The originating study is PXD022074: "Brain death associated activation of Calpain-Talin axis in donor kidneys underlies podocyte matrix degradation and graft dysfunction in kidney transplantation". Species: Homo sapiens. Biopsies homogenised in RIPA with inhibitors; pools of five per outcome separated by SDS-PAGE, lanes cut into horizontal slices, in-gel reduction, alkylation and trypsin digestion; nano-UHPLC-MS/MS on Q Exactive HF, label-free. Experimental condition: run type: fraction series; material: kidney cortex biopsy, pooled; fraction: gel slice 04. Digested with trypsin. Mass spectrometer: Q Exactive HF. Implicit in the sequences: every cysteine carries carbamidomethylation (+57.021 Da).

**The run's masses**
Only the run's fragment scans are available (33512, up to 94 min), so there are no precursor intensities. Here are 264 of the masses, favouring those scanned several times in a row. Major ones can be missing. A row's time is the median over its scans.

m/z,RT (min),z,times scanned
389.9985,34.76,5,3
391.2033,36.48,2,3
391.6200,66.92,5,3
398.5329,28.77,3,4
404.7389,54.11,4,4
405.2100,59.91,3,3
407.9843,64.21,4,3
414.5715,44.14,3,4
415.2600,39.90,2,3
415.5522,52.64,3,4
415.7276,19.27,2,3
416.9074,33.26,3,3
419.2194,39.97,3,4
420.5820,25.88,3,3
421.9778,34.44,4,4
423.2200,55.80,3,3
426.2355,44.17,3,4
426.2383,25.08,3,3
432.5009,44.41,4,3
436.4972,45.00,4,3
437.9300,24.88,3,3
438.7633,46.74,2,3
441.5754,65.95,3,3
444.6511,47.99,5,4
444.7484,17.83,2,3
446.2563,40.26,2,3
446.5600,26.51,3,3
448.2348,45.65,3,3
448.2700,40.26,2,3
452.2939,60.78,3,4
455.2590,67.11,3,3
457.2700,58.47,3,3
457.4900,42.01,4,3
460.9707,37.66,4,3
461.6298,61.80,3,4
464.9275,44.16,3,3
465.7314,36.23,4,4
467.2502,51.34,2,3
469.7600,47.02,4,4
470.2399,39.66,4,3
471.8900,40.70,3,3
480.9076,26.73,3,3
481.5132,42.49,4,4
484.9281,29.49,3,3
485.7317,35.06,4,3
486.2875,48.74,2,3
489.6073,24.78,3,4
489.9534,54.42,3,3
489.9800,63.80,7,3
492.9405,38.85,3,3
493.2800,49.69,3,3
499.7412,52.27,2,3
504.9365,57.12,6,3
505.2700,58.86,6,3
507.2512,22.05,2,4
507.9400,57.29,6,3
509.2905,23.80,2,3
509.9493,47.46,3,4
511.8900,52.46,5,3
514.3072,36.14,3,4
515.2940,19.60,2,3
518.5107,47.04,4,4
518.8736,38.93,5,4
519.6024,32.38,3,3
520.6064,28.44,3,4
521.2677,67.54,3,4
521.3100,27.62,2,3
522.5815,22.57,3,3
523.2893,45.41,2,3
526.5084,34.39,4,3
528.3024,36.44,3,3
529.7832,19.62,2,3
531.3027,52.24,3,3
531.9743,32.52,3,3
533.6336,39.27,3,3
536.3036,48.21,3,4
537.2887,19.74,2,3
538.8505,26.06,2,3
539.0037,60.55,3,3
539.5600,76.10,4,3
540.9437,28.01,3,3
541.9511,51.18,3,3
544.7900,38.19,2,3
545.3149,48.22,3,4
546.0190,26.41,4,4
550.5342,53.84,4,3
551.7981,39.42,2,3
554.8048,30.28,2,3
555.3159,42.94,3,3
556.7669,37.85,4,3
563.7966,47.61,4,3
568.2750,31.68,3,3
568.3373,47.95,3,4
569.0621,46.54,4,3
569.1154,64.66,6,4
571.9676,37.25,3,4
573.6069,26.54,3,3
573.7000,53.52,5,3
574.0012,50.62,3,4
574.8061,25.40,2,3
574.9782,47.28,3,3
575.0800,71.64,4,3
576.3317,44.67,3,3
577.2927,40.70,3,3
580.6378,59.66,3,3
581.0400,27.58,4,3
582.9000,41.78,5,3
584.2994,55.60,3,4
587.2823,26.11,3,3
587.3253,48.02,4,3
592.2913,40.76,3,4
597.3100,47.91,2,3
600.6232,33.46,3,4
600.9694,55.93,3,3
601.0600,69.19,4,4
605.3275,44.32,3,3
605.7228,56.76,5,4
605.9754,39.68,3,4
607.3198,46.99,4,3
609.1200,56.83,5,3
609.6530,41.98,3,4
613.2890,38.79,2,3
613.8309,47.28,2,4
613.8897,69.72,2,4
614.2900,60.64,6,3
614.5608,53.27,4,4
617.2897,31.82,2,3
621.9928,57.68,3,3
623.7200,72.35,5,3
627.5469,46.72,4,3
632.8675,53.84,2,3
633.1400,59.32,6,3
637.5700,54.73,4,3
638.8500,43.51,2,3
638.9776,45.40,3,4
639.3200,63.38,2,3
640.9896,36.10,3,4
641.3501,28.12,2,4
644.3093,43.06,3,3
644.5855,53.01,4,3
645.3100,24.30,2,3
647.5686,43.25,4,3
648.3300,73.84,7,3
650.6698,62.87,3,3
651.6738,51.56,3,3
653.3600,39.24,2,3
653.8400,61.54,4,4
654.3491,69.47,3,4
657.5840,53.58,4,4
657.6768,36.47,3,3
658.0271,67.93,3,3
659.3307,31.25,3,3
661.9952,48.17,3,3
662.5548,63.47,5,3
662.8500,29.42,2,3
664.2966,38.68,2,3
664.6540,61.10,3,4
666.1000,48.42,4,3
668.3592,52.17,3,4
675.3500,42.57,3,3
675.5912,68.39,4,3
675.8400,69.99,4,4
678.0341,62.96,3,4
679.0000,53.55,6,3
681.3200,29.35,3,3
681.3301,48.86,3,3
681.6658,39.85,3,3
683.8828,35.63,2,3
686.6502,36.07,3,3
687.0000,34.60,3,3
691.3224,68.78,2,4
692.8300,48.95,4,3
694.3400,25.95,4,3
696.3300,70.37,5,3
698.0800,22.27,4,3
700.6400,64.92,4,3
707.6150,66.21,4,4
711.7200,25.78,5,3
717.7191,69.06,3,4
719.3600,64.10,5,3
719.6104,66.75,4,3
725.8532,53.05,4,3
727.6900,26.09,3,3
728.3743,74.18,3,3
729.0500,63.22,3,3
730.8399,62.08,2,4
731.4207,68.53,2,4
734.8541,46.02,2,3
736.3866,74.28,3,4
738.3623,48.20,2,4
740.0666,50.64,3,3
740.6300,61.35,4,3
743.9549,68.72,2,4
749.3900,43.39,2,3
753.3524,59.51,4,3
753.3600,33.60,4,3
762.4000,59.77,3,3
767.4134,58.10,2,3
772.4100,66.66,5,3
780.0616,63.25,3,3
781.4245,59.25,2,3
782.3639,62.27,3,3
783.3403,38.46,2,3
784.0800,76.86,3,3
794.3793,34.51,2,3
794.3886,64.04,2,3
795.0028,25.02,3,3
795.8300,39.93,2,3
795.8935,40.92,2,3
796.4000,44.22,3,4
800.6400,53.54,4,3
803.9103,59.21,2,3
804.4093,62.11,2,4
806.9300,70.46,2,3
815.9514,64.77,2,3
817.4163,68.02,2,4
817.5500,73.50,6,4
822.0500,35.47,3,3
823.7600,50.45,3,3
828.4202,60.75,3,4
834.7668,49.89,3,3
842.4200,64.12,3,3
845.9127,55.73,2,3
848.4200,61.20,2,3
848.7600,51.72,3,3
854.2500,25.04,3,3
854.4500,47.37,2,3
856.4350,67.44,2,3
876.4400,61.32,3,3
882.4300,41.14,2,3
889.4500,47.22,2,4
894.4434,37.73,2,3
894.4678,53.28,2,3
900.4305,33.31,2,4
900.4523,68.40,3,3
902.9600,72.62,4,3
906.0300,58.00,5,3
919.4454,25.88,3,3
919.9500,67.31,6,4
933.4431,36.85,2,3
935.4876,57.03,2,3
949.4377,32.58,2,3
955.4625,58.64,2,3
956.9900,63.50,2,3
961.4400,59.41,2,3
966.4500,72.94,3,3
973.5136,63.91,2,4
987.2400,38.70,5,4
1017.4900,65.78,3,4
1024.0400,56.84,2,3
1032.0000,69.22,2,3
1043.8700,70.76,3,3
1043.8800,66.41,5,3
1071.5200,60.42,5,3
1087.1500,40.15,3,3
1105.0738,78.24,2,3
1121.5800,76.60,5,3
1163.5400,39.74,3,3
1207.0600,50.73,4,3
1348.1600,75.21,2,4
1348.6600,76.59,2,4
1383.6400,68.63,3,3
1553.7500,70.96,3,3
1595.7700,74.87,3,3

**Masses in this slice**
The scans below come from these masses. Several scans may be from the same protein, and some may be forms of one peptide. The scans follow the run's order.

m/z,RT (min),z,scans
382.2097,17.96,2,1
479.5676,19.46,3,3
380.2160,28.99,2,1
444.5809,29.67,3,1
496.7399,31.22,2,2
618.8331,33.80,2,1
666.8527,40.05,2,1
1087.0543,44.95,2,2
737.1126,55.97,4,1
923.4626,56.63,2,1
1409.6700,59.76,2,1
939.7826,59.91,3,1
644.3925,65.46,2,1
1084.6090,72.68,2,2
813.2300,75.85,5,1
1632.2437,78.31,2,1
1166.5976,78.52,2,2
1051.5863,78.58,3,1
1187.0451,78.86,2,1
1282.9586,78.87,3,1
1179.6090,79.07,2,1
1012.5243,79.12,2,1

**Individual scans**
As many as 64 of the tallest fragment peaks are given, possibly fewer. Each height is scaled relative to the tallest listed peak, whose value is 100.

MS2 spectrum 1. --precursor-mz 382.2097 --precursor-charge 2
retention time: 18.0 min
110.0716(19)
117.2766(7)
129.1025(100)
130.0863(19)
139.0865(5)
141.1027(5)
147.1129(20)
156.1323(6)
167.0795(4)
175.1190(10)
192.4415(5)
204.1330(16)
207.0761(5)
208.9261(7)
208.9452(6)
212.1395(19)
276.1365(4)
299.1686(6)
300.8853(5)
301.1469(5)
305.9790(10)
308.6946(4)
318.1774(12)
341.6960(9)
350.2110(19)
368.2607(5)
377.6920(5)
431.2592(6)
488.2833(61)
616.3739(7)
Candidates, best first:
* M(ox)KGLNGK: secure, 99%
Protein: Spectrin alpha chain, non-erythrocytic 1 (SPTAN1, Q13813)
Ion assignments:
110.0716(19) ?
117.2766(7) ?
129.1025(100) y1-18
130.0863(19) y1-17
139.0865(5) ?
141.1027(5) ?
147.1129(20) y1
156.1323(6) ?
167.0795(4) ?
175.1190(10) ?
192.4415(5) ?
204.1330(16) y2
207.0761(5) ?
208.9261(7) ?
208.9452(6) ?
212.1395(19) b2-64
276.1365(4) b2
299.1686(6) ?
300.8853(5) ?
301.1469(5) y3-17
305.9790(10) ?
308.6946(4) y6(2+)
318.1774(12) y3
341.6960(9) ?
350.2110(19) precursor-64(2+)
368.2607(5) ?
377.6920(5) ?
431.2592(6) y4
488.2833(61) y5
616.3739(7) y6

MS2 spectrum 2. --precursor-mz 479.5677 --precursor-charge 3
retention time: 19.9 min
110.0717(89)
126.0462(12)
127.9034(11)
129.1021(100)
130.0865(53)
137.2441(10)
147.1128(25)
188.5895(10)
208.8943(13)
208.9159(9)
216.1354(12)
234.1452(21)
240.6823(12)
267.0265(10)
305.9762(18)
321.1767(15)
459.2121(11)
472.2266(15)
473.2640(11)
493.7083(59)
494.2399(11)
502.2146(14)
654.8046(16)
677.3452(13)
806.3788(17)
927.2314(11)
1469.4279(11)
Candidates, best first:
* KNNHHEENISSK: secure, 99%
Protein: Spectrin alpha chain, non-erythrocytic 1 (SPTAN1, Q13813)
Ion assignments:
110.0717(89) H immonium
126.0462(12) ?
127.9034(11) ?
129.1021(100) y1-18
130.0865(53) y1-17
137.2441(10) ?
147.1128(25) y1
188.5895(10) ?
208.8943(13) ?
208.9159(9) ?
216.1354(12) y2-18
234.1452(21) y2
240.6823(12) ?
267.0265(10) ?
305.9762(18) ?
321.1767(15) y3
459.2121(11) ?
472.2266(15) y8(2+)
473.2640(11) ?
493.7083(59) b8-17(2+)
494.2399(11) b4
502.2146(14) b8(2+)
654.8046(16) y11(2+)
677.3452(13) y6
806.3788(17) y7
927.2314(11) ?
1469.4279(11) ?

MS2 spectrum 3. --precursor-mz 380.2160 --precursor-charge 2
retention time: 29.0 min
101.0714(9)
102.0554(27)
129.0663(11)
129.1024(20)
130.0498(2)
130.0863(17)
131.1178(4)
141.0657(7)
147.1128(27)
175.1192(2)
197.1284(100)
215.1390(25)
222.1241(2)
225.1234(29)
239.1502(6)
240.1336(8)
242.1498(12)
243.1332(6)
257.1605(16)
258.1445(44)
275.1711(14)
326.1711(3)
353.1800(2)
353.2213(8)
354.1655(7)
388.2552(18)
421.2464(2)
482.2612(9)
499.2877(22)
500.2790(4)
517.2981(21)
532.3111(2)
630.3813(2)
Candidates, best first:
* ELEALGK: probable, 95%
Protein: THO complex subunit 7 (THOC7, Q6I9Y2)
Ion assignments:
101.0714(9) ?
102.0554(27) a1
129.0663(11) ?
129.1024(20) y1-18
130.0498(2) ?
130.0863(17) y1-17
131.1178(4) ?
141.0657(7) ?
147.1128(27) y1
175.1192(2) ?
197.1284(100) ?
215.1390(25) a2
222.1241(2) ?
225.1234(29) b2-18
239.1502(6) ?
240.1336(8) ?
242.1498(12) int ALG
243.1332(6) b2
257.1605(16) ?
258.1445(44) ?
275.1711(14) ?
326.1711(3) ?
353.1800(2) ?
353.2213(8) ?
354.1655(7) b3-18
388.2552(18) y4
421.2464(2) ?
482.2612(9) ?
499.2877(22) y5-18
500.2790(4) ?
517.2981(21) y5
532.3111(2) ?
630.3813(2) y6

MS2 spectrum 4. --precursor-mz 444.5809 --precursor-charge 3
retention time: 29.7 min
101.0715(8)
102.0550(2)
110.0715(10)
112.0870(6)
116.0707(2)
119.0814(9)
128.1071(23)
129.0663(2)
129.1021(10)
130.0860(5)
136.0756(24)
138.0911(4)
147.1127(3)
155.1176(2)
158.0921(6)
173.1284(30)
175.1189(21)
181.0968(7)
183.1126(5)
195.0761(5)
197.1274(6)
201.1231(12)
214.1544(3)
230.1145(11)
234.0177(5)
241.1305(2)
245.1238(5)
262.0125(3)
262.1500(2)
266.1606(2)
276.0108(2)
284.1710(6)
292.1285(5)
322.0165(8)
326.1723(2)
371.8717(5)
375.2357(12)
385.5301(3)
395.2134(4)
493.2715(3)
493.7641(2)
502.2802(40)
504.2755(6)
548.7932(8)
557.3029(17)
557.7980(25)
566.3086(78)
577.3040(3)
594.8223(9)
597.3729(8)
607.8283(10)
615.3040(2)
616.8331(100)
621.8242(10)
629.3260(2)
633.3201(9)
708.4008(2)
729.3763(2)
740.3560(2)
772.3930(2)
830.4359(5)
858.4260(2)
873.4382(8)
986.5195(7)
Candidates, best first:
* VTQLTREELSR: secure, 99%
Protein: Collagen alpha-3(VI) chain (COL6A3, P12111)
Ion assignments:
101.0715(8) Q immonium
102.0550(2) E immonium
110.0715(10) ?
112.0870(6) R-17 immonium
116.0707(2) ?
119.0814(9) ?
128.1071(23) ?
129.0663(2) ?
129.1021(10) ?
130.0860(5) ?
136.0756(24) ?
138.0911(4) ?
147.1127(3) ?
155.1176(2) ?
158.0921(6) y1-17
173.1284(30) a2
175.1189(21) y1
181.0968(7) ?
183.1126(5) b2-18
195.0761(5) ?
197.1274(6) ?
201.1231(12) b2
214.1544(3) ?
230.1145(11) int TQ
234.0177(5) ?
241.1305(2) ?
245.1238(5) y2-17
262.0125(3) ?
262.1500(2) y2
266.1606(2) ?
276.0108(2) ?
284.1710(6) ?
292.1285(5) ?
322.0165(8) ?
326.1723(2) ?
371.8717(5) ?
375.2357(12) y3
385.5301(3) ?
395.2134(4) y6(2+)
493.2715(3) y8-18(2+)
493.7641(2) y8-17(2+)
502.2802(40) y8(2+)
504.2755(6) y4
548.7932(8) ?
557.3029(17) y9-18(2+)
557.7980(25) y9-17(2+)
566.3086(78) y9(2+)
577.3040(3) ?
594.8223(9) ?
597.3729(8) ?
607.8283(10) y10-18(2+)
615.3040(2) y5-18
616.8331(100) y10(2+)
621.8242(10) ?
629.3260(2) ?
633.3201(9) y5
708.4008(2) ?
729.3763(2) ?
740.3560(2) ?
772.3930(2) y6-17
830.4359(5) ?
858.4260(2) ?
873.4382(8) y7-17
986.5195(7) y8-17

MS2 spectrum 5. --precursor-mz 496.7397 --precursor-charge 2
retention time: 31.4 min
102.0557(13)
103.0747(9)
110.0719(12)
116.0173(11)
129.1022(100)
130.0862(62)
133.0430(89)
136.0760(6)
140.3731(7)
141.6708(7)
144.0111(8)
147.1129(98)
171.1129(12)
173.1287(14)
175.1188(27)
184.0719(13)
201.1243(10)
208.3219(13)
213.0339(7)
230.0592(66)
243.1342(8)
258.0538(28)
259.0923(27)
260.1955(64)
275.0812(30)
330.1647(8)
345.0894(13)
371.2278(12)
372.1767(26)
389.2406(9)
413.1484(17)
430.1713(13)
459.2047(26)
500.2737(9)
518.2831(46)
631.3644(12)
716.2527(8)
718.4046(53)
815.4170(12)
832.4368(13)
Candidates, best first:
* CNSLEEIK: secure, 99%
Protein: Spectrin alpha chain, non-erythrocytic 1 (SPTAN1, Q13813)
Ion assignments:
102.0557(13) E immonium
103.0747(9) ?
110.0719(12) ?
116.0173(11) ?
129.1022(100) y1-18
130.0862(62) y1-17
133.0430(89) a1
136.0760(6) ?
140.3731(7) ?
141.6708(7) ?
144.0111(8) ?
147.1129(98) y1
171.1129(12) ?
173.1287(14) int SL-28
175.1188(27) ?
184.0719(13) ?
201.1243(10) int SL
208.3219(13) ?
213.0339(7) ?
230.0592(66) ?
243.1342(8) int LE
258.0538(28) b2-17
259.0923(27) int EE
260.1955(64) y2
275.0812(30) b2
330.1647(8) int SLE
345.0894(13) b3-17
371.2278(12) y3-18
372.1767(26) int LEE
389.2406(9) y3
413.1484(17) ?
430.1713(13) ?
459.2047(26) ?
500.2737(9) y4-18
518.2831(46) y4
631.3644(12) y5
716.2527(8) b6-17
718.4046(53) y6
815.4170(12) y7-17
832.4368(13) y7

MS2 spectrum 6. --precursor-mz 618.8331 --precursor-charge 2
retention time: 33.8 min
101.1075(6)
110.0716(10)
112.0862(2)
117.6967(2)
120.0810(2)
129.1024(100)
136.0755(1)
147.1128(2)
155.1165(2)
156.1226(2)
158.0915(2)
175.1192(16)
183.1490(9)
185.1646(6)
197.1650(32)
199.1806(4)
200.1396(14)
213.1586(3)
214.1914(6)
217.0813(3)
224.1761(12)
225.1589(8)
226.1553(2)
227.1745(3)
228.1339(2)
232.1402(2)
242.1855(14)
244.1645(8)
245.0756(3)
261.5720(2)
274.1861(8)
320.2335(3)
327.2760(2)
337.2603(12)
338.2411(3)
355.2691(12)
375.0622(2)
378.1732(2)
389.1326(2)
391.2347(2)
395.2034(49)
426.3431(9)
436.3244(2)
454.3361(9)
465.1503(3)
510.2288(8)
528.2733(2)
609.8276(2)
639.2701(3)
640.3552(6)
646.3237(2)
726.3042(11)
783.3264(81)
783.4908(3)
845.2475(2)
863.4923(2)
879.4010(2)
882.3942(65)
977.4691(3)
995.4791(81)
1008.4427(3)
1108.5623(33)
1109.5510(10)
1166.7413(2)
Candidates, best first:
* KLLVGSEDYGR: secure, 99%
Protein: Spectrin alpha chain, non-erythrocytic 1 (SPTAN1, Q13813)
Ion assignments:
101.1075(6) a1
110.0716(10) ?
112.0862(2) R-17 immonium
117.6967(2) ?
120.0810(2) ?
129.1024(100) ?
136.0755(1) Y immonium
147.1128(2) ?
155.1165(2) ?
156.1226(2) ?
158.0915(2) y1-17
175.1192(16) y1
183.1490(9) ?
185.1646(6) int LV-28
197.1650(32) ?
199.1806(4) int LL-28
200.1396(14) ?
213.1586(3) int LV
214.1914(6) a2
217.0813(3) int SE
224.1761(12) b2-18
225.1589(8) b2-17
226.1553(2) ?
227.1745(3) int LL
228.1339(2) ?
232.1402(2) y2
242.1855(14) b2
244.1645(8) ?
245.0756(3) int ED
261.5720(2) ?
274.1861(8) ?
320.2335(3) ?
327.2760(2) a3
337.2603(12) b3-18
338.2411(3) b3-17
355.2691(12) b3
375.0622(2) ?
378.1732(2) y3-17
389.1326(2) int GSED
391.2347(2) ?
395.2034(49) y3
426.3431(9) a4
436.3244(2) b4-18
454.3361(9) b4
465.1503(3) ?
510.2288(8) y4
528.2733(2) ?
609.8276(2) precursor-18(2+)
639.2701(3) y5
640.3552(6) ?
646.3237(2) ?
726.3042(11) y6
783.3264(81) y7
783.4908(3) ?
845.2475(2) ?
863.4923(2) ?
879.4010(2) ?
882.3942(65) y8
977.4691(3) y9-18
995.4791(81) y9
1008.4427(3) ?
1108.5623(33) y10
1109.5510(10) ?
1166.7413(2) ?

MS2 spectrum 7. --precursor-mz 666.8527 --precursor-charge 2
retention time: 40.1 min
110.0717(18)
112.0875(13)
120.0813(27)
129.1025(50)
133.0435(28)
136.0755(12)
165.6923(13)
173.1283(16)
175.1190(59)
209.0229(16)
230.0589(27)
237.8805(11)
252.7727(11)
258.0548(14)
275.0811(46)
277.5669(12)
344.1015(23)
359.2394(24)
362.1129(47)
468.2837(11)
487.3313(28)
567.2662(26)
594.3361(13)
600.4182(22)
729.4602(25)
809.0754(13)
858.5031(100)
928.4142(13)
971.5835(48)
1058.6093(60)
Relative to scan 5, the neutral mass is about 340.23 Da heavier. Recurring here: scan 5's b2. Shifted by that mass: that scan's y1 to 487.3313 (y4 here), y2 to 600.4182 (y5 here), y3 to 729.4602 (y6 here), y4 to 858.5031 (y7 here), y5 to 971.5835 (y8 here).
Candidates, best first:
* CNSLEEIKALR: secure, 99%
Protein: Spectrin alpha chain, non-erythrocytic 1 (SPTAN1, Q13813)
Ion assignments:
110.0717(18) ?
112.0875(13) R-17 immonium
120.0813(27) ?
129.1025(50) ?
133.0435(28) a1
136.0755(12) ?
165.6923(13) ?
173.1283(16) ?
175.1190(59) y1
209.0229(16) ?
230.0589(27) ?
237.8805(11) ?
252.7727(11) ?
258.0548(14) b2-17
275.0811(46) b2
277.5669(12) ?
344.1015(23) b3-18
359.2394(24) y3
362.1129(47) b3
468.2837(11) ?
487.3313(28) y4
567.2662(26) ?
594.3361(13) ?
600.4182(22) y5
729.4602(25) y6
809.0754(13) ?
858.5031(100) y7
928.4142(13) ?
971.5835(48) y8
1058.6093(60) y9

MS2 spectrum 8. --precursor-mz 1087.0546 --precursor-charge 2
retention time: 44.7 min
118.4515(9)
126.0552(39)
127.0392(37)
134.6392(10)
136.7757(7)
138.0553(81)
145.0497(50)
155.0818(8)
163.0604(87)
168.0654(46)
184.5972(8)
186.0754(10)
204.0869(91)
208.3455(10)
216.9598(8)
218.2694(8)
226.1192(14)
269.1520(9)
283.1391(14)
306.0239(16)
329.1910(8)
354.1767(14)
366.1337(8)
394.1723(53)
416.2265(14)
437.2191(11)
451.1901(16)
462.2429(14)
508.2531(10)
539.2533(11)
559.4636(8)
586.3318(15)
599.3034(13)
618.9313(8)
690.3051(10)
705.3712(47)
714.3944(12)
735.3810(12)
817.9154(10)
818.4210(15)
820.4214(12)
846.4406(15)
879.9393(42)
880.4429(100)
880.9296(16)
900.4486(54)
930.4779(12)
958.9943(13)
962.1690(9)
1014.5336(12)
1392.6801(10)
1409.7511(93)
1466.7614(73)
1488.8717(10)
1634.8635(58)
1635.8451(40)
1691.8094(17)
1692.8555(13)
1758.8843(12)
Candidates, best first:
* GAQGPAGPAGP(ox)P(ox)GLIGEQGISGPR: outside chance, 35%
Protein: Collagen alpha-3(VI) chain (COL6A3, P12111), if the peptide is right
Ion assignments:
118.4515(9) ?
126.0552(39) ?
127.0392(37) ?
134.6392(10) ?
136.7757(7) ?
138.0553(81) ?
145.0497(50) ?
155.0818(8) ?
163.0604(87) ?
168.0654(46) ?
184.5972(8) ?
186.0754(10) ?
204.0869(91) ?
208.3455(10) ?
216.9598(8) ?
218.2694(8) ?
226.1192(14) int GPA
269.1520(9) ?
283.1391(14) int QGP
306.0239(16) ?
329.1910(8) y3
354.1767(14) int AQGP
366.1337(8) ?
394.1723(53) b5-17
416.2265(14) y4
437.2191(11) ?
451.1901(16) ?
462.2429(14) ?
508.2531(10) ?
539.2533(11) b7
559.4636(8) ?
586.3318(15) y6
599.3034(13) ?
618.9313(8) ?
690.3051(10) ?
705.3712(47) y14(2+)
714.3944(12) y7
735.3810(12) ?
817.9154(10) y17(2+)
818.4210(15) y17(2+) isotope
820.4214(12) ?
846.4406(15) y18(2+)
879.9393(42) ?
880.4429(100) ?
880.9296(16) ?
900.4486(54) y9
930.4779(12) y20(2+)
958.9943(13) y21(2+)
962.1690(9) ?
1014.5336(12) ?
1392.6801(10) ?
1409.7511(93) y14
1466.7614(73) y15
1488.8717(10) ?
1634.8635(58) y17
1635.8451(40) ?
1691.8094(17) ?
1692.8555(13) ?
1758.8843(12) ?

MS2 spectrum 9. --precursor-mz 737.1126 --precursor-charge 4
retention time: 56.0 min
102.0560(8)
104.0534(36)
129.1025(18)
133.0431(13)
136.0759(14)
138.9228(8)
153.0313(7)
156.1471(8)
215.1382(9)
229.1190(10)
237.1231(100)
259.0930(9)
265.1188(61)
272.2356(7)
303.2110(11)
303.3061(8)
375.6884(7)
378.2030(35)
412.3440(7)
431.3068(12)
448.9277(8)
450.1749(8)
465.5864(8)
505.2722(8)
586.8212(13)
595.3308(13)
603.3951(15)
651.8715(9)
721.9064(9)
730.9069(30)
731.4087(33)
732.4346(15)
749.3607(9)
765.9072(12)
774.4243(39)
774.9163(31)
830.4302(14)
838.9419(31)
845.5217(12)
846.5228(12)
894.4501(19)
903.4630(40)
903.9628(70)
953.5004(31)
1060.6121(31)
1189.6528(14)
Candidates, best first:
* TYLLDGSCMVEESGTLESQLEATKRK: secure, 99%
Protein: Spectrin alpha chain, non-erythrocytic 1 (SPTAN1, Q13813)
Ion assignments:
102.0560(8) E immonium
104.0534(36) M immonium
129.1025(18) y1-18
133.0431(13) C(cam) immonium
136.0759(14) Y immonium
138.9228(8) ?
153.0313(7) ?
156.1471(8) ?
215.1382(9) int TL
229.1190(10) int LD
237.1231(100) a2
259.0930(9) int EE
265.1188(61) b2
272.2356(7) ?
303.2110(11) y2
303.3061(8) ?
375.6884(7) ?
378.2030(35) b3
412.3440(7) ?
431.3068(12) y3
448.9277(8) ?
450.1749(8) ?
465.5864(8) ?
505.2722(8) ?
586.8212(13) y10-17(2+)
595.3308(13) y10(2+)
603.3951(15) y5
651.8715(9) y11(2+)
721.9064(9) y13-18(2+)
730.9069(30) y13(2+)
731.4087(33) y13(2+) isotope
732.4346(15) y6
749.3607(9) ?
765.9072(12) y14-17(2+)
774.4243(39) y14(2+)
774.9163(31) ?
830.4302(14) y15-17(2+)
838.9419(31) y15(2+)
845.5217(12) y7
846.5228(12) y7 isotope
894.4501(19) y24(3+)
903.4630(40) y16(2+)
903.9628(70) y16(2+) isotope
953.5004(31) ?
1060.6121(31) y9
1189.6528(14) y10

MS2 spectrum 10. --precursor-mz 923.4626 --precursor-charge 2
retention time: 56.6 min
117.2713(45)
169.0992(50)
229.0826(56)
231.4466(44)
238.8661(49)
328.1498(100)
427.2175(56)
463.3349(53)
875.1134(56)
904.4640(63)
Candidates, best first:
* (ac)-ADVVESWIGEKENSLK: uncertain, 40%
Protein: Spectrin alpha chain, non-erythrocytic 1 (SPTAN1, Q13813), if the peptide is right
Ion assignments:
117.2713(45) ?
169.0992(50) ?
229.0826(56) b2
231.4466(44) ?
238.8661(49) ?
328.1498(100) b3
427.2175(56) b4
463.3349(53) ?
875.1134(56) ?
904.4640(63) y8

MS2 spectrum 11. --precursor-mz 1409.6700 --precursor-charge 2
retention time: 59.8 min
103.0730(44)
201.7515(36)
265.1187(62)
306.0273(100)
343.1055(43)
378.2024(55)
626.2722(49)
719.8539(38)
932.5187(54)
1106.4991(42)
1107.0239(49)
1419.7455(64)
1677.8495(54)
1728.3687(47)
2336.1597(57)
Candidates, best first:
* TYLLDGSCMVEESGTLESQLEATKR as its M+1 isotope: probable, 90%
Protein: Spectrin alpha chain, non-erythrocytic 1 (SPTAN1, Q13813)
Ion assignments:
103.0730(44) ?
201.7515(36) ?
265.1187(62) b2
306.0273(100) ?
343.1055(43) ?
378.2024(55) b3
626.2722(49) ?
719.8539(38) ?
932.5187(54) y8
1106.4991(42) ?
1107.0239(49) ?
1419.7455(64) y13
1677.8495(54) ?
1728.3687(47) ?
2336.1597(57) ?

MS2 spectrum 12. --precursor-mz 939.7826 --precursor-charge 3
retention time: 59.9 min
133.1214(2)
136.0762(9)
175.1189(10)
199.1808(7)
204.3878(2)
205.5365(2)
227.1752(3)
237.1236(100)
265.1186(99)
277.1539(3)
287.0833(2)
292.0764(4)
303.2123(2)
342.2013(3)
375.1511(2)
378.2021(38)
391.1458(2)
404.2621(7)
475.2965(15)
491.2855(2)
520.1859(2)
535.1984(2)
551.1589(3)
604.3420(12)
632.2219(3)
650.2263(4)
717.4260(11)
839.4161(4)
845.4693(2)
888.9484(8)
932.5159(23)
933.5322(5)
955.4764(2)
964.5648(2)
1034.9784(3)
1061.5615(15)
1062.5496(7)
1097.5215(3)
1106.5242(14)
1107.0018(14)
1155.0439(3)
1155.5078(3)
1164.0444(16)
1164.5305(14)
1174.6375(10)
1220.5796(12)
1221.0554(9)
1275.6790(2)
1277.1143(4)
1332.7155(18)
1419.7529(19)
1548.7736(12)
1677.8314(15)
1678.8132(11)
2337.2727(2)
Compared with scan 9, the neutral mass is about 128.10 Da lighter. Recurring here: scan 9's b2 and b3. Shifted by that mass: scan 9's y2 to 175.1189 (y1 here), y3 to 303.2123 (y2 here), y5 to 475.2965 (y4 here), y6 to 604.3420 (y5 here), y7 to 717.4260 (y6 here).
Candidates, best first:
* TYLLDGSCMVEESGTLESQLEATKR: secure, 99%
Protein: Spectrin alpha chain, non-erythrocytic 1 (SPTAN1, Q13813)
Ion assignments:
133.1214(2) ?
136.0762(9) Y immonium
175.1189(10) y1
199.1808(7) int LL-28
204.3878(2) ?
205.5365(2) ?
227.1752(3) int LL
237.1236(100) a2
265.1186(99) b2
277.1539(3) int YL
287.0833(2) ?
292.0764(4) int CM
303.2123(2) y2
342.2013(3) int LLD
375.1511(2) int ESGT
378.2021(38) b3
391.1458(2) int CMV
404.2621(7) y3
475.2965(15) y4
491.2855(2) b4
520.1859(2) int CMVE
535.1984(2) ?
551.1589(3) ?
604.3420(12) y5
632.2219(3) ?
650.2263(4) ?
717.4260(11) y6
839.4161(4) y15(2+)
845.4693(2) ?
888.9484(8) y16(2+)
932.5159(23) y8
933.5322(5) ?
955.4764(2) ?
964.5648(2) ?
1034.9784(3) ?
1061.5615(15) y9
1062.5496(7) ?
1097.5215(3) y20-18(2+)
1106.5242(14) y20(2+)
1107.0018(14) ?
1155.0439(3) ?
1155.5078(3) y21-17(2+)
1164.0444(16) y21(2+)
1164.5305(14) ?
1174.6375(10) y10
1220.5796(12) y22(2+)
1221.0554(9) ?
1275.6790(2) y11
1277.1143(4) y23(2+)
1332.7155(18) y12
1419.7529(19) y13
1548.7736(12) y14
1677.8314(15) y15
1678.8132(11) ?
2337.2727(2) ?

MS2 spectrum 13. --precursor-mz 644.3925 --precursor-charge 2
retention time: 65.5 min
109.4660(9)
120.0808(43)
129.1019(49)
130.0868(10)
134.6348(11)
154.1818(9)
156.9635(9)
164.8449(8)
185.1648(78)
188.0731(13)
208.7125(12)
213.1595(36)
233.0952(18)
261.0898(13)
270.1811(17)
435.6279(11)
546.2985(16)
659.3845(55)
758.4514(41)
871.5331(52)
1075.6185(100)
Candidates, best first:
* LVGFLVINSLGR: secure, 99%
Protein: Solute carrier family 22 member 6 (SLC22A6, Q4U2R8)
Ion assignments:
109.4660(9) ?
120.0808(43) F immonium
129.1019(49) ?
130.0868(10) ?
134.6348(11) ?
154.1818(9) ?
156.9635(9) ?
164.8449(8) ?
185.1648(78) a2
188.0731(13) ?
208.7125(12) ?
213.1595(36) b2
233.0952(18) ?
261.0898(13) ?
270.1811(17) b3
435.6279(11) ?
546.2985(16) y5
659.3845(55) y6
758.4514(41) y7
871.5331(52) y8
1075.6185(100) y10

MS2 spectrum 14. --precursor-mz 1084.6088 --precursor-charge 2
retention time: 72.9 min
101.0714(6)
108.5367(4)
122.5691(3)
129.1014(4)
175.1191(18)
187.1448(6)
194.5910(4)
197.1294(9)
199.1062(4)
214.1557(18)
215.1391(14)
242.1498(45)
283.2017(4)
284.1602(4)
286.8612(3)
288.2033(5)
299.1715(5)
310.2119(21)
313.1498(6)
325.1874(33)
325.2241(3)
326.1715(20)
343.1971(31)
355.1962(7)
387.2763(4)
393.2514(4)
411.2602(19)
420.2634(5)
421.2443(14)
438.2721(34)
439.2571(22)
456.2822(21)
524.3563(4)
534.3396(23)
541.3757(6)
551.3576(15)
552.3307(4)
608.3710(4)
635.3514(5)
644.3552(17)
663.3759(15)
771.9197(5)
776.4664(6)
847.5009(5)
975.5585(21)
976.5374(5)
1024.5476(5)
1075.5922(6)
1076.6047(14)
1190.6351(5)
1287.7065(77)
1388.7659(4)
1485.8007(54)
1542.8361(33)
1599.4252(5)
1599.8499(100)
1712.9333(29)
Candidates, best first:
* QLTLLGGPTPNTGAALEFVLR: secure, 99%
Protein: Collagen alpha-3(VI) chain (COL6A3, P12111)
Ion assignments:
101.0714(6) a1
108.5367(4) ?
122.5691(3) ?
129.1014(4) ?
175.1191(18) y1
187.1448(6) int LT-28
194.5910(4) ?
197.1294(9) int LT-18
199.1062(4) int PT
214.1557(18) a2
215.1391(14) int LT
242.1498(45) b2
283.2017(4) ?
284.1602(4) ?
286.8612(3) ?
288.2033(5) y2
299.1715(5) ?
310.2119(21) ?
313.1498(6) int TPN
325.1874(33) b3-18
325.2241(3) ?
326.1715(20) b3-17
343.1971(31) b3
355.1962(7) ?
387.2763(4) y3
393.2514(4) ?
411.2602(19) ?
420.2634(5) ?
421.2443(14) ?
438.2721(34) b4-18
439.2571(22) b4-17
456.2822(21) b4
524.3563(4) ?
534.3396(23) y4
541.3757(6) ?
551.3576(15) b5-18
552.3307(4) ?
608.3710(4) b6-18
635.3514(5) y12-18(2+)
644.3552(17) y12(2+)
663.3759(15) y5
771.9197(5) y15(2+)
776.4664(6) y6
847.5009(5) y7
975.5585(21) y9
976.5374(5) ?
1024.5476(5) ?
1075.5922(6) precursor-18(2+)
1076.6047(14) y10
1190.6351(5) ?
1287.7065(77) y12
1388.7659(4) y13
1485.8007(54) y14
1542.8361(33) y15
1599.4252(5) ?
1599.8499(100) y16
1712.9333(29) y17

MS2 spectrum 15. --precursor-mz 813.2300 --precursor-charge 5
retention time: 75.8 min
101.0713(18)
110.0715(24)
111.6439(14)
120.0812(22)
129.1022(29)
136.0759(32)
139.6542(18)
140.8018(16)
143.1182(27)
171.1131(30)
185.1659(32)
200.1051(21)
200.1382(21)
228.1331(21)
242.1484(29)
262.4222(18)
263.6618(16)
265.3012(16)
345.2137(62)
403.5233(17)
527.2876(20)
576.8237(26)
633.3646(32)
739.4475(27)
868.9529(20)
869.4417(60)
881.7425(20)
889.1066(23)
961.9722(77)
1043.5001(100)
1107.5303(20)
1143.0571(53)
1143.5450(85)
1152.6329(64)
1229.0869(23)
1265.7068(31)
Candidates, best first:
* VIQRLEIGQDLIQVAVAQYADTVRPEFYFNTHPTK as its M+2 isotope: favoured, 70%
* VIQRLEIGQDLIQ(deam)VAVAQYADTVRPEFYFNTHPTK as its M+1 isotope: outside chance, 10%
The extra dalton could be deamidation or an isotope peak.
Protein: Collagen alpha-3(VI) chain (COL6A3, P12111)
Ion assignments for the leading candidate:
101.0713(18) Q immonium
110.0715(24) H immonium
111.6439(14) ?
120.0812(22) F immonium
129.1022(29) y1-18
136.0759(32) Y immonium
139.6542(18) ?
140.8018(16) ?
143.1182(27) int IG-28
171.1131(30) int IG
185.1659(32) a2
200.1051(21) int AQ
200.1382(21) int QV-28
228.1331(21) int QV
242.1484(29) int IQ
262.4222(18) ?
263.6618(16) ?
265.3012(16) ?
345.2137(62) y3
403.5233(17) ?
527.2876(20) ?
576.8237(26) b10(2+)
633.3646(32) b11(2+)
739.4475(27) b6
868.9529(20) y14(2+)
869.4417(60) ?
881.7425(20) ?
889.1066(23) ?
961.9722(77) y16(2+)
1043.5001(100) y17(2+)
1107.5303(20) y18(2+)
1143.0571(53) y19(2+)
1143.5450(85) ?
1152.6329(64) b10
1229.0869(23) ?
1265.7068(31) b11

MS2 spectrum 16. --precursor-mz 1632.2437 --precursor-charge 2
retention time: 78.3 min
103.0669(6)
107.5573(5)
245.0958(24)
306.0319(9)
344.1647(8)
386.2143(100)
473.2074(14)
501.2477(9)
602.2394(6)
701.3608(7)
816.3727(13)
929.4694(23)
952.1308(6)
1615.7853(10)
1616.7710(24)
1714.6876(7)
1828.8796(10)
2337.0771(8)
Candidates, best first:
* SLGYDLPM(ox)VEEGEPDPEFEAILDTVDPNR: uncertain, 60%
Protein: Spectrin alpha chain, non-erythrocytic 1 (SPTAN1, Q13813), if the peptide is right
Ion assignments:
103.0669(6) ?
107.5573(5) ?
245.0958(24) int PM(ox)
306.0319(9) ?
344.1647(8) int PM(ox)V
386.2143(100) y3
473.2074(14) int DLPM(ox)
501.2477(9) y4
602.2394(6) ?
701.3608(7) y6
816.3727(13) y7
929.4694(23) y8
952.1308(6) ?
1615.7853(10) y14
1616.7710(24) ?
1714.6876(7) ?
1828.8796(10) ?
2337.0771(8) ?

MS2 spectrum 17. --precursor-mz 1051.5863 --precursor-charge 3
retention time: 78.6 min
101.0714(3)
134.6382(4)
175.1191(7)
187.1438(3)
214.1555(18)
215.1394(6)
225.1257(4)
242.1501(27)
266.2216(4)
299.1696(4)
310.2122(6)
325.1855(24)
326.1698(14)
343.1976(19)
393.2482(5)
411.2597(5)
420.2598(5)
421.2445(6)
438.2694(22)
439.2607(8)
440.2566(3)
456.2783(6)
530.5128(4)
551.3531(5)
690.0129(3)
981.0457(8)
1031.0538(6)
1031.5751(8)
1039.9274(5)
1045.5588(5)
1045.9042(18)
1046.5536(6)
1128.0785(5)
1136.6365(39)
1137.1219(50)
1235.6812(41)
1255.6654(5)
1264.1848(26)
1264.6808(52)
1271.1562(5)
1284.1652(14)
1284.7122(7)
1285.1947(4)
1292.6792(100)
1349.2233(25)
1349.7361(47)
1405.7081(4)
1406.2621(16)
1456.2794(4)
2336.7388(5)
Relative to scan 14, the neutral mass is about 984.53 Da heavier. Shared peaks include that scan's b2, b3, b4 and y1. Shifted by that mass, divided by the ion's charge: scan 14's y12(2+) to 1136.6365 (y22(2+) here), y15(2+) to 1264.1848 (y25(2+) here).
Candidates, best first:
* QLTLLGGPTPNTGAALEFVLRNILVSSAGSR: probable, 90%
Protein: Collagen alpha-3(VI) chain (COL6A3, P12111)
Ion assignments:
101.0714(3) a1
134.6382(4) ?
175.1191(7) y1
187.1438(3) int LT-28
214.1555(18) a2
215.1394(6) int LT
225.1257(4) b2-17
242.1501(27) b2
266.2216(4) ?
299.1696(4) ?
310.2122(6) ?
325.1855(24) b3-18
326.1698(14) b3-17
343.1976(19) b3
393.2482(5) ?
411.2597(5) ?
420.2598(5) ?
421.2445(6) ?
438.2694(22) b4-18
439.2607(8) b4-17
440.2566(3) ?
456.2783(6) b4
530.5128(4) ?
551.3531(5) b5-18
690.0129(3) ?
981.0457(8) ?
1031.0538(6) ?
1031.5751(8) ?
1039.9274(5) ?
1045.5588(5) ?
1045.9042(18) precursor-17(3+)
1046.5536(6) ?
1128.0785(5) ?
1136.6365(39) y22(2+)
1137.1219(50) ?
1235.6812(41) y24(2+)
1255.6654(5) y25-17(2+)
1264.1848(26) y25(2+)
1264.6808(52) y25(2+) isotope
1271.1562(5) ?
1284.1652(14) y26-17(2+)
1284.7122(7) ?
1285.1947(4) ?
1292.6792(100) y26(2+)
1349.2233(25) y27(2+)
1349.7361(47) y27(2+) isotope
1405.7081(4) ?
1406.2621(16) ?
1456.2794(4) y29(2+)
2336.7388(5) ?

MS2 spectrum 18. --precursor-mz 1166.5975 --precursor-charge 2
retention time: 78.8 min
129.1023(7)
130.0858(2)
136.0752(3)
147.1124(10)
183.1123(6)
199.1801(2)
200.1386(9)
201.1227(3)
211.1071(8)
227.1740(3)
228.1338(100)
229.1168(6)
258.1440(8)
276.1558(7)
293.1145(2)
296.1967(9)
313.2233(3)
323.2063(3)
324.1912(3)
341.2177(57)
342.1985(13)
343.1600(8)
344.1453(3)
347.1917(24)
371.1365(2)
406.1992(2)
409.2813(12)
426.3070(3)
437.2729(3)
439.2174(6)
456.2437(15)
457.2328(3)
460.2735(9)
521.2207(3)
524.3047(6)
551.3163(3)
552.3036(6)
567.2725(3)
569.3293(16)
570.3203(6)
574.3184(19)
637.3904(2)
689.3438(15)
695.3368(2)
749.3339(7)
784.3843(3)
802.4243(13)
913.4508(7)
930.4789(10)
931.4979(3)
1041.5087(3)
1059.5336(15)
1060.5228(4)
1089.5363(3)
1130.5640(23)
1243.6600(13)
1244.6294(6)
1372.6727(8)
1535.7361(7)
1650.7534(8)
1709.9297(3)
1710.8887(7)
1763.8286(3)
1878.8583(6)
Candidates, best first:
* LNLLDLDYELAEQLDNIAEK: secure, 98%
Protein: Collagen alpha-3(VI) chain (COL6A3, P12111)
Ion assignments:
129.1023(7) y1-18
130.0858(2) y1-17
136.0752(3) Y immonium
147.1124(10) y1
183.1123(6) ?
199.1801(2) int LL-28
200.1386(9) a2
201.1227(3) int LD-28
211.1071(8) b2-17
227.1740(3) int LL
228.1338(100) b2
229.1168(6) int LD
258.1440(8) y2-18
276.1558(7) y2
293.1145(2) int YE
296.1967(9) ?
313.2233(3) a3
323.2063(3) b3-18
324.1912(3) b3-17
341.2177(57) b3
342.1985(13) int LLD
343.1600(8) int LDN
344.1453(3) int DLD
347.1917(24) y3
371.1365(2) ?
406.1992(2) int YEL
409.2813(12) ?
426.3070(3) ?
437.2729(3) b4-17
439.2174(6) ?
456.2437(15) int NLLD
457.2328(3) ?
460.2735(9) y4
521.2207(3) int LDYE
524.3047(6) ?
551.3163(3) b5-18
552.3036(6) b5-17
567.2725(3) ?
569.3293(16) b5
570.3203(6) ?
574.3184(19) y5
637.3904(2) ?
689.3438(15) y6
695.3368(2) ?
749.3339(7) ?
784.3843(3) ?
802.4243(13) y7
913.4508(7) y8-17
930.4789(10) y8
931.4979(3) ?
1041.5087(3) y9-18
1059.5336(15) y9
1060.5228(4) ?
1089.5363(3) b9
1130.5640(23) y10
1243.6600(13) y11
1244.6294(6) ?
1372.6727(8) y12
1535.7361(7) y13
1650.7534(8) y14
1709.9297(3) ?
1710.8887(7) ?
1763.8286(3) ?
1878.8583(6) ?

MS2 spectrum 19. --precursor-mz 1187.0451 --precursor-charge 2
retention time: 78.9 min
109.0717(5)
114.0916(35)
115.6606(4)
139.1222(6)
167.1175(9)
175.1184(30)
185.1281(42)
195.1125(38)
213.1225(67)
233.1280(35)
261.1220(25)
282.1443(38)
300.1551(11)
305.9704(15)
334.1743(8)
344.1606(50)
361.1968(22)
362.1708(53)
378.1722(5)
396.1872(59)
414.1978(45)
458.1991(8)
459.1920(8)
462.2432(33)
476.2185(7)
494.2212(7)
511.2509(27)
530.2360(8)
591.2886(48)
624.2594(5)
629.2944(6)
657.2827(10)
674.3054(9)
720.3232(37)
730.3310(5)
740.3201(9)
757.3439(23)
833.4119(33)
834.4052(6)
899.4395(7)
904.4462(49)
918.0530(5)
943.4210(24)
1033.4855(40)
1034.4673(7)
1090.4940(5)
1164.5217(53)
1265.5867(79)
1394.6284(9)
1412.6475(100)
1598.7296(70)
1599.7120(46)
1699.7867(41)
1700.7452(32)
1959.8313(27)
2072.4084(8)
Candidates, best first:
* (ac)-VASNPYTWFTMEALEETWR: probable, 85%
Protein: Spectrin alpha chain, non-erythrocytic 1 (SPTAN1, Q13813)
Ion assignments:
109.0717(5) ?
114.0916(35) a1
115.6606(4) ?
139.1222(6) ?
167.1175(9) ?
175.1184(30) y1
185.1281(42) a2
195.1125(38) b2-18
213.1225(67) b2
233.1280(35) int PY-28
261.1220(25) int PY
282.1443(38) b3-18
300.1551(11) b3
305.9704(15) ?
334.1743(8) ?
344.1606(50) int PYT-18
361.1968(22) y2
362.1708(53) int PYT
378.1722(5) ?
396.1872(59) b4-18
414.1978(45) b4
458.1991(8) ?
459.1920(8) ?
462.2432(33) y3
476.2185(7) ?
494.2212(7) b5-17
511.2509(27) b5
530.2360(8) ?
591.2886(48) y4
624.2594(5) ?
629.2944(6) ?
657.2827(10) b6-17
674.3054(9) b6
720.3232(37) y5
730.3310(5) ?
740.3201(9) ?
757.3439(23) b7-18
833.4119(33) y6
834.4052(6) ?
899.4395(7) ?
904.4462(49) y7
918.0530(5) ?
943.4210(24) b8-18
1033.4855(40) y8
1034.4673(7) ?
1090.4940(5) b9-18
1164.5217(53) y9
1265.5867(79) y10
1394.6284(9) y11-18
1412.6475(100) y11
1598.7296(70) y12
1599.7120(46) ?
1699.7867(41) y13
1700.7452(32) ?
1959.8313(27) ?
2072.4084(8) ?

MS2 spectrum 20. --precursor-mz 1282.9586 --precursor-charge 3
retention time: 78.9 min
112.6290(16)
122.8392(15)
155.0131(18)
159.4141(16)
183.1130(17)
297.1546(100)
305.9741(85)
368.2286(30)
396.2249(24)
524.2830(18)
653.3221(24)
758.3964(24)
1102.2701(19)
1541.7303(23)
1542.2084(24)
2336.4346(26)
Candidates, best first:
* (+26)-VGNVQELSELSEQVLETLHDAMHETLCPGVTDAAK: uncertain, 40%
Protein: Collagen alpha-3(VI) chain (COL6A3, P12111), if the peptide is right
Ion assignments:
112.6290(16) ?
122.8392(15) ?
155.0131(18) ?
159.4141(16) ?
183.1130(17) b2
297.1546(100) b3
305.9741(85) ?
368.2286(30) a4
396.2249(24) b4
524.2830(18) b5
653.3221(24) b6
758.3964(24) y8
1102.2701(19) ?
1541.7303(23) ?
1542.2084(24) ?
2336.4346(26) ?

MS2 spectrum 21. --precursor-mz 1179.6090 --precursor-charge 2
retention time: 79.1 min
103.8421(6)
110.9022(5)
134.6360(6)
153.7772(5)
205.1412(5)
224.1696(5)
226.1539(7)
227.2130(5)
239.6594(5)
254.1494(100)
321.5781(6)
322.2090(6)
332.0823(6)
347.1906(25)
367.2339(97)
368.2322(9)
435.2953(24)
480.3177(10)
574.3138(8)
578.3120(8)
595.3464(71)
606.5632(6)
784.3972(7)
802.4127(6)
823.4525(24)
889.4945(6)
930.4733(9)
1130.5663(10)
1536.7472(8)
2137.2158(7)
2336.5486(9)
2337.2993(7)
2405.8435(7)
Candidates, best first:
* (+26)-LNLLDLDYELAEQLDNIAEK: uncertain, 40%
Protein: Collagen alpha-3(VI) chain (COL6A3, P12111), if the peptide is right
Ion assignments:
103.8421(6) ?
110.9022(5) ?
134.6360(6) ?
153.7772(5) ?
205.1412(5) ?
224.1696(5) ?
226.1539(7) a2
227.2130(5) ?
239.6594(5) ?
254.1494(100) b2
321.5781(6) ?
322.2090(6) ?
332.0823(6) ?
347.1906(25) y3
367.2339(97) b3
368.2322(9) ?
435.2953(24) ?
480.3177(10) b4
574.3138(8) y5
578.3120(8) b5-17
595.3464(71) b5
606.5632(6) ?
784.3972(7) ?
802.4127(6) ?
823.4525(24) b7
889.4945(6) ?
930.4733(9) ?
1130.5663(10) y10
1536.7472(8) ?
2137.2158(7) ?
2336.5486(9) ?
2337.2993(7) ?
2405.8435(7) ?

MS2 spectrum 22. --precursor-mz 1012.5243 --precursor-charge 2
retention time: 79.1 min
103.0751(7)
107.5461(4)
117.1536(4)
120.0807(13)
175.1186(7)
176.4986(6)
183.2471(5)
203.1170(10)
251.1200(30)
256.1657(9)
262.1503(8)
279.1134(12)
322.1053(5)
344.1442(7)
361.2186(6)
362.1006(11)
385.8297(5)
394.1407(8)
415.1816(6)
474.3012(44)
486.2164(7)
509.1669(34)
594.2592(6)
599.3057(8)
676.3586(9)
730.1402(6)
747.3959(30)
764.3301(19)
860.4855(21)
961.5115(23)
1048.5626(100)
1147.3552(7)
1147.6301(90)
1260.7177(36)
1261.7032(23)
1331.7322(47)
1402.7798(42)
Candidates, best first:
* FMDDIAALVSTIASDIVSR: secure, 99%
Protein: Dedicator of cytokinesis protein 7 (DOCK7, Q96N67)
Ion assignments:
103.0751(7) ?
107.5461(4) ?
117.1536(4) ?
120.0807(13) F immonium
175.1186(7) y1
176.4986(6) ?
183.2471(5) ?
203.1170(10) ?
251.1200(30) a2
256.1657(9) int IAA
262.1503(8) y2
279.1134(12) b2
322.1053(5) ?
344.1442(7) int DDI
361.2186(6) y3
362.1006(11) int MDD
385.8297(5) ?
394.1407(8) b3
415.1816(6) int DDIA
474.3012(44) y4
486.2164(7) ?
509.1669(34) b4
594.2592(6) ?
599.3057(8) ?
676.3586(9) y6
730.1402(6) ?
747.3959(30) y7
764.3301(19) b7
860.4855(21) y8
961.5115(23) ?
1048.5626(100) y10
1147.3552(7) ?
1147.6301(90) y11
1260.7177(36) y12
1261.7032(23) ?
1331.7322(47) y13
1402.7798(42) y14

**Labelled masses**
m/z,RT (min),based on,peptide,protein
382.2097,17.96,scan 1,M(ox)KGLNGK,SPTAN1
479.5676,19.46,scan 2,KNNHHEENISSK,SPTAN1
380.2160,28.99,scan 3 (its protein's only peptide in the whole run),ELEALGK,THOC7 (rests on one peptide)
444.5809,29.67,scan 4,VTQLTREELSR,COL6A3
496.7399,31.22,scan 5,CNSLEEIK,SPTAN1
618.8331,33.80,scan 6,KLLVGSEDYGR,SPTAN1
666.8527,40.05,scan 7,CNSLEEIKALR,SPTAN1
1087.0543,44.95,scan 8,GAQGPAGPAGP(ox)P(ox)GLIGEQGISGPR (only a guess),"COL6A3, if the peptide is right"
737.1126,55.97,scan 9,TYLLDGSCMVEESGTLESQLEATKRK,SPTAN1
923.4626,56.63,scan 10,(ac)-ADVVESWIGEKENSLK (only a guess),"SPTAN1, if the peptide is right"
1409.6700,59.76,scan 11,TYLLDGSCMVEESGTLESQLEATKR as its M+1 isotope,SPTAN1
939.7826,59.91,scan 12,TYLLDGSCMVEESGTLESQLEATKR,SPTAN1
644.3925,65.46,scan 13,LVGFLVINSLGR,SLC22A6
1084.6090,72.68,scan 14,QLTLLGGPTPNTGAALEFVLR,COL6A3
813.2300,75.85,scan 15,VIQRLEIGQDLIQVAVAQYADTVRPEFYFNTHPTK as its M+2 isotope (uncertain),COL6A3
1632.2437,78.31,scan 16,SLGYDLPM(ox)VEEGEPDPEFEAILDTVDPNR (uncertain),"SPTAN1, if the peptide is right"
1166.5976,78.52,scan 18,LNLLDLDYELAEQLDNIAEK,COL6A3
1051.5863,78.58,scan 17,QLTLLGGPTPNTGAALEFVLRNILVSSAGSR,COL6A3
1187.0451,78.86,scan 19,(ac)-VASNPYTWFTMEALEETWR,SPTAN1
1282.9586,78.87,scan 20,(+26)-VGNVQELSELSEQVLETLHDAMHETLCPGVTDAAK (only a guess),"COL6A3, if the peptide is right"
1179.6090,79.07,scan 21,(+26)-LNLLDLDYELAEQLDNIAEK (only a guess),"COL6A3, if the peptide is right"
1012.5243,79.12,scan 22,FMDDIAALVSTIASDIVSR,DOCK7

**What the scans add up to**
- Scans 1, 2, 5, 6, 7, 9, 11, 12 and 19: 8 peptides of Spectrin alpha chain, non-erythrocytic 1 (SPTAN1, Q13813). These scans cover residues 1784-1794, 1939-1957, 2120-2130, 2162-2180 and 2226-2251 of its 2472 residues. Scans 10 and 16 may belong here too.
- Scans 4, 14, 15, 17 and 18: 5 peptides of Collagen alpha-3(VI) chain (COL6A3, P12111). These scans cover residues 471-505, 1097-1127, 1205-1215 and 2008-2027 of its 3177 residues. Scans 8, 20 and 21 may belong here too.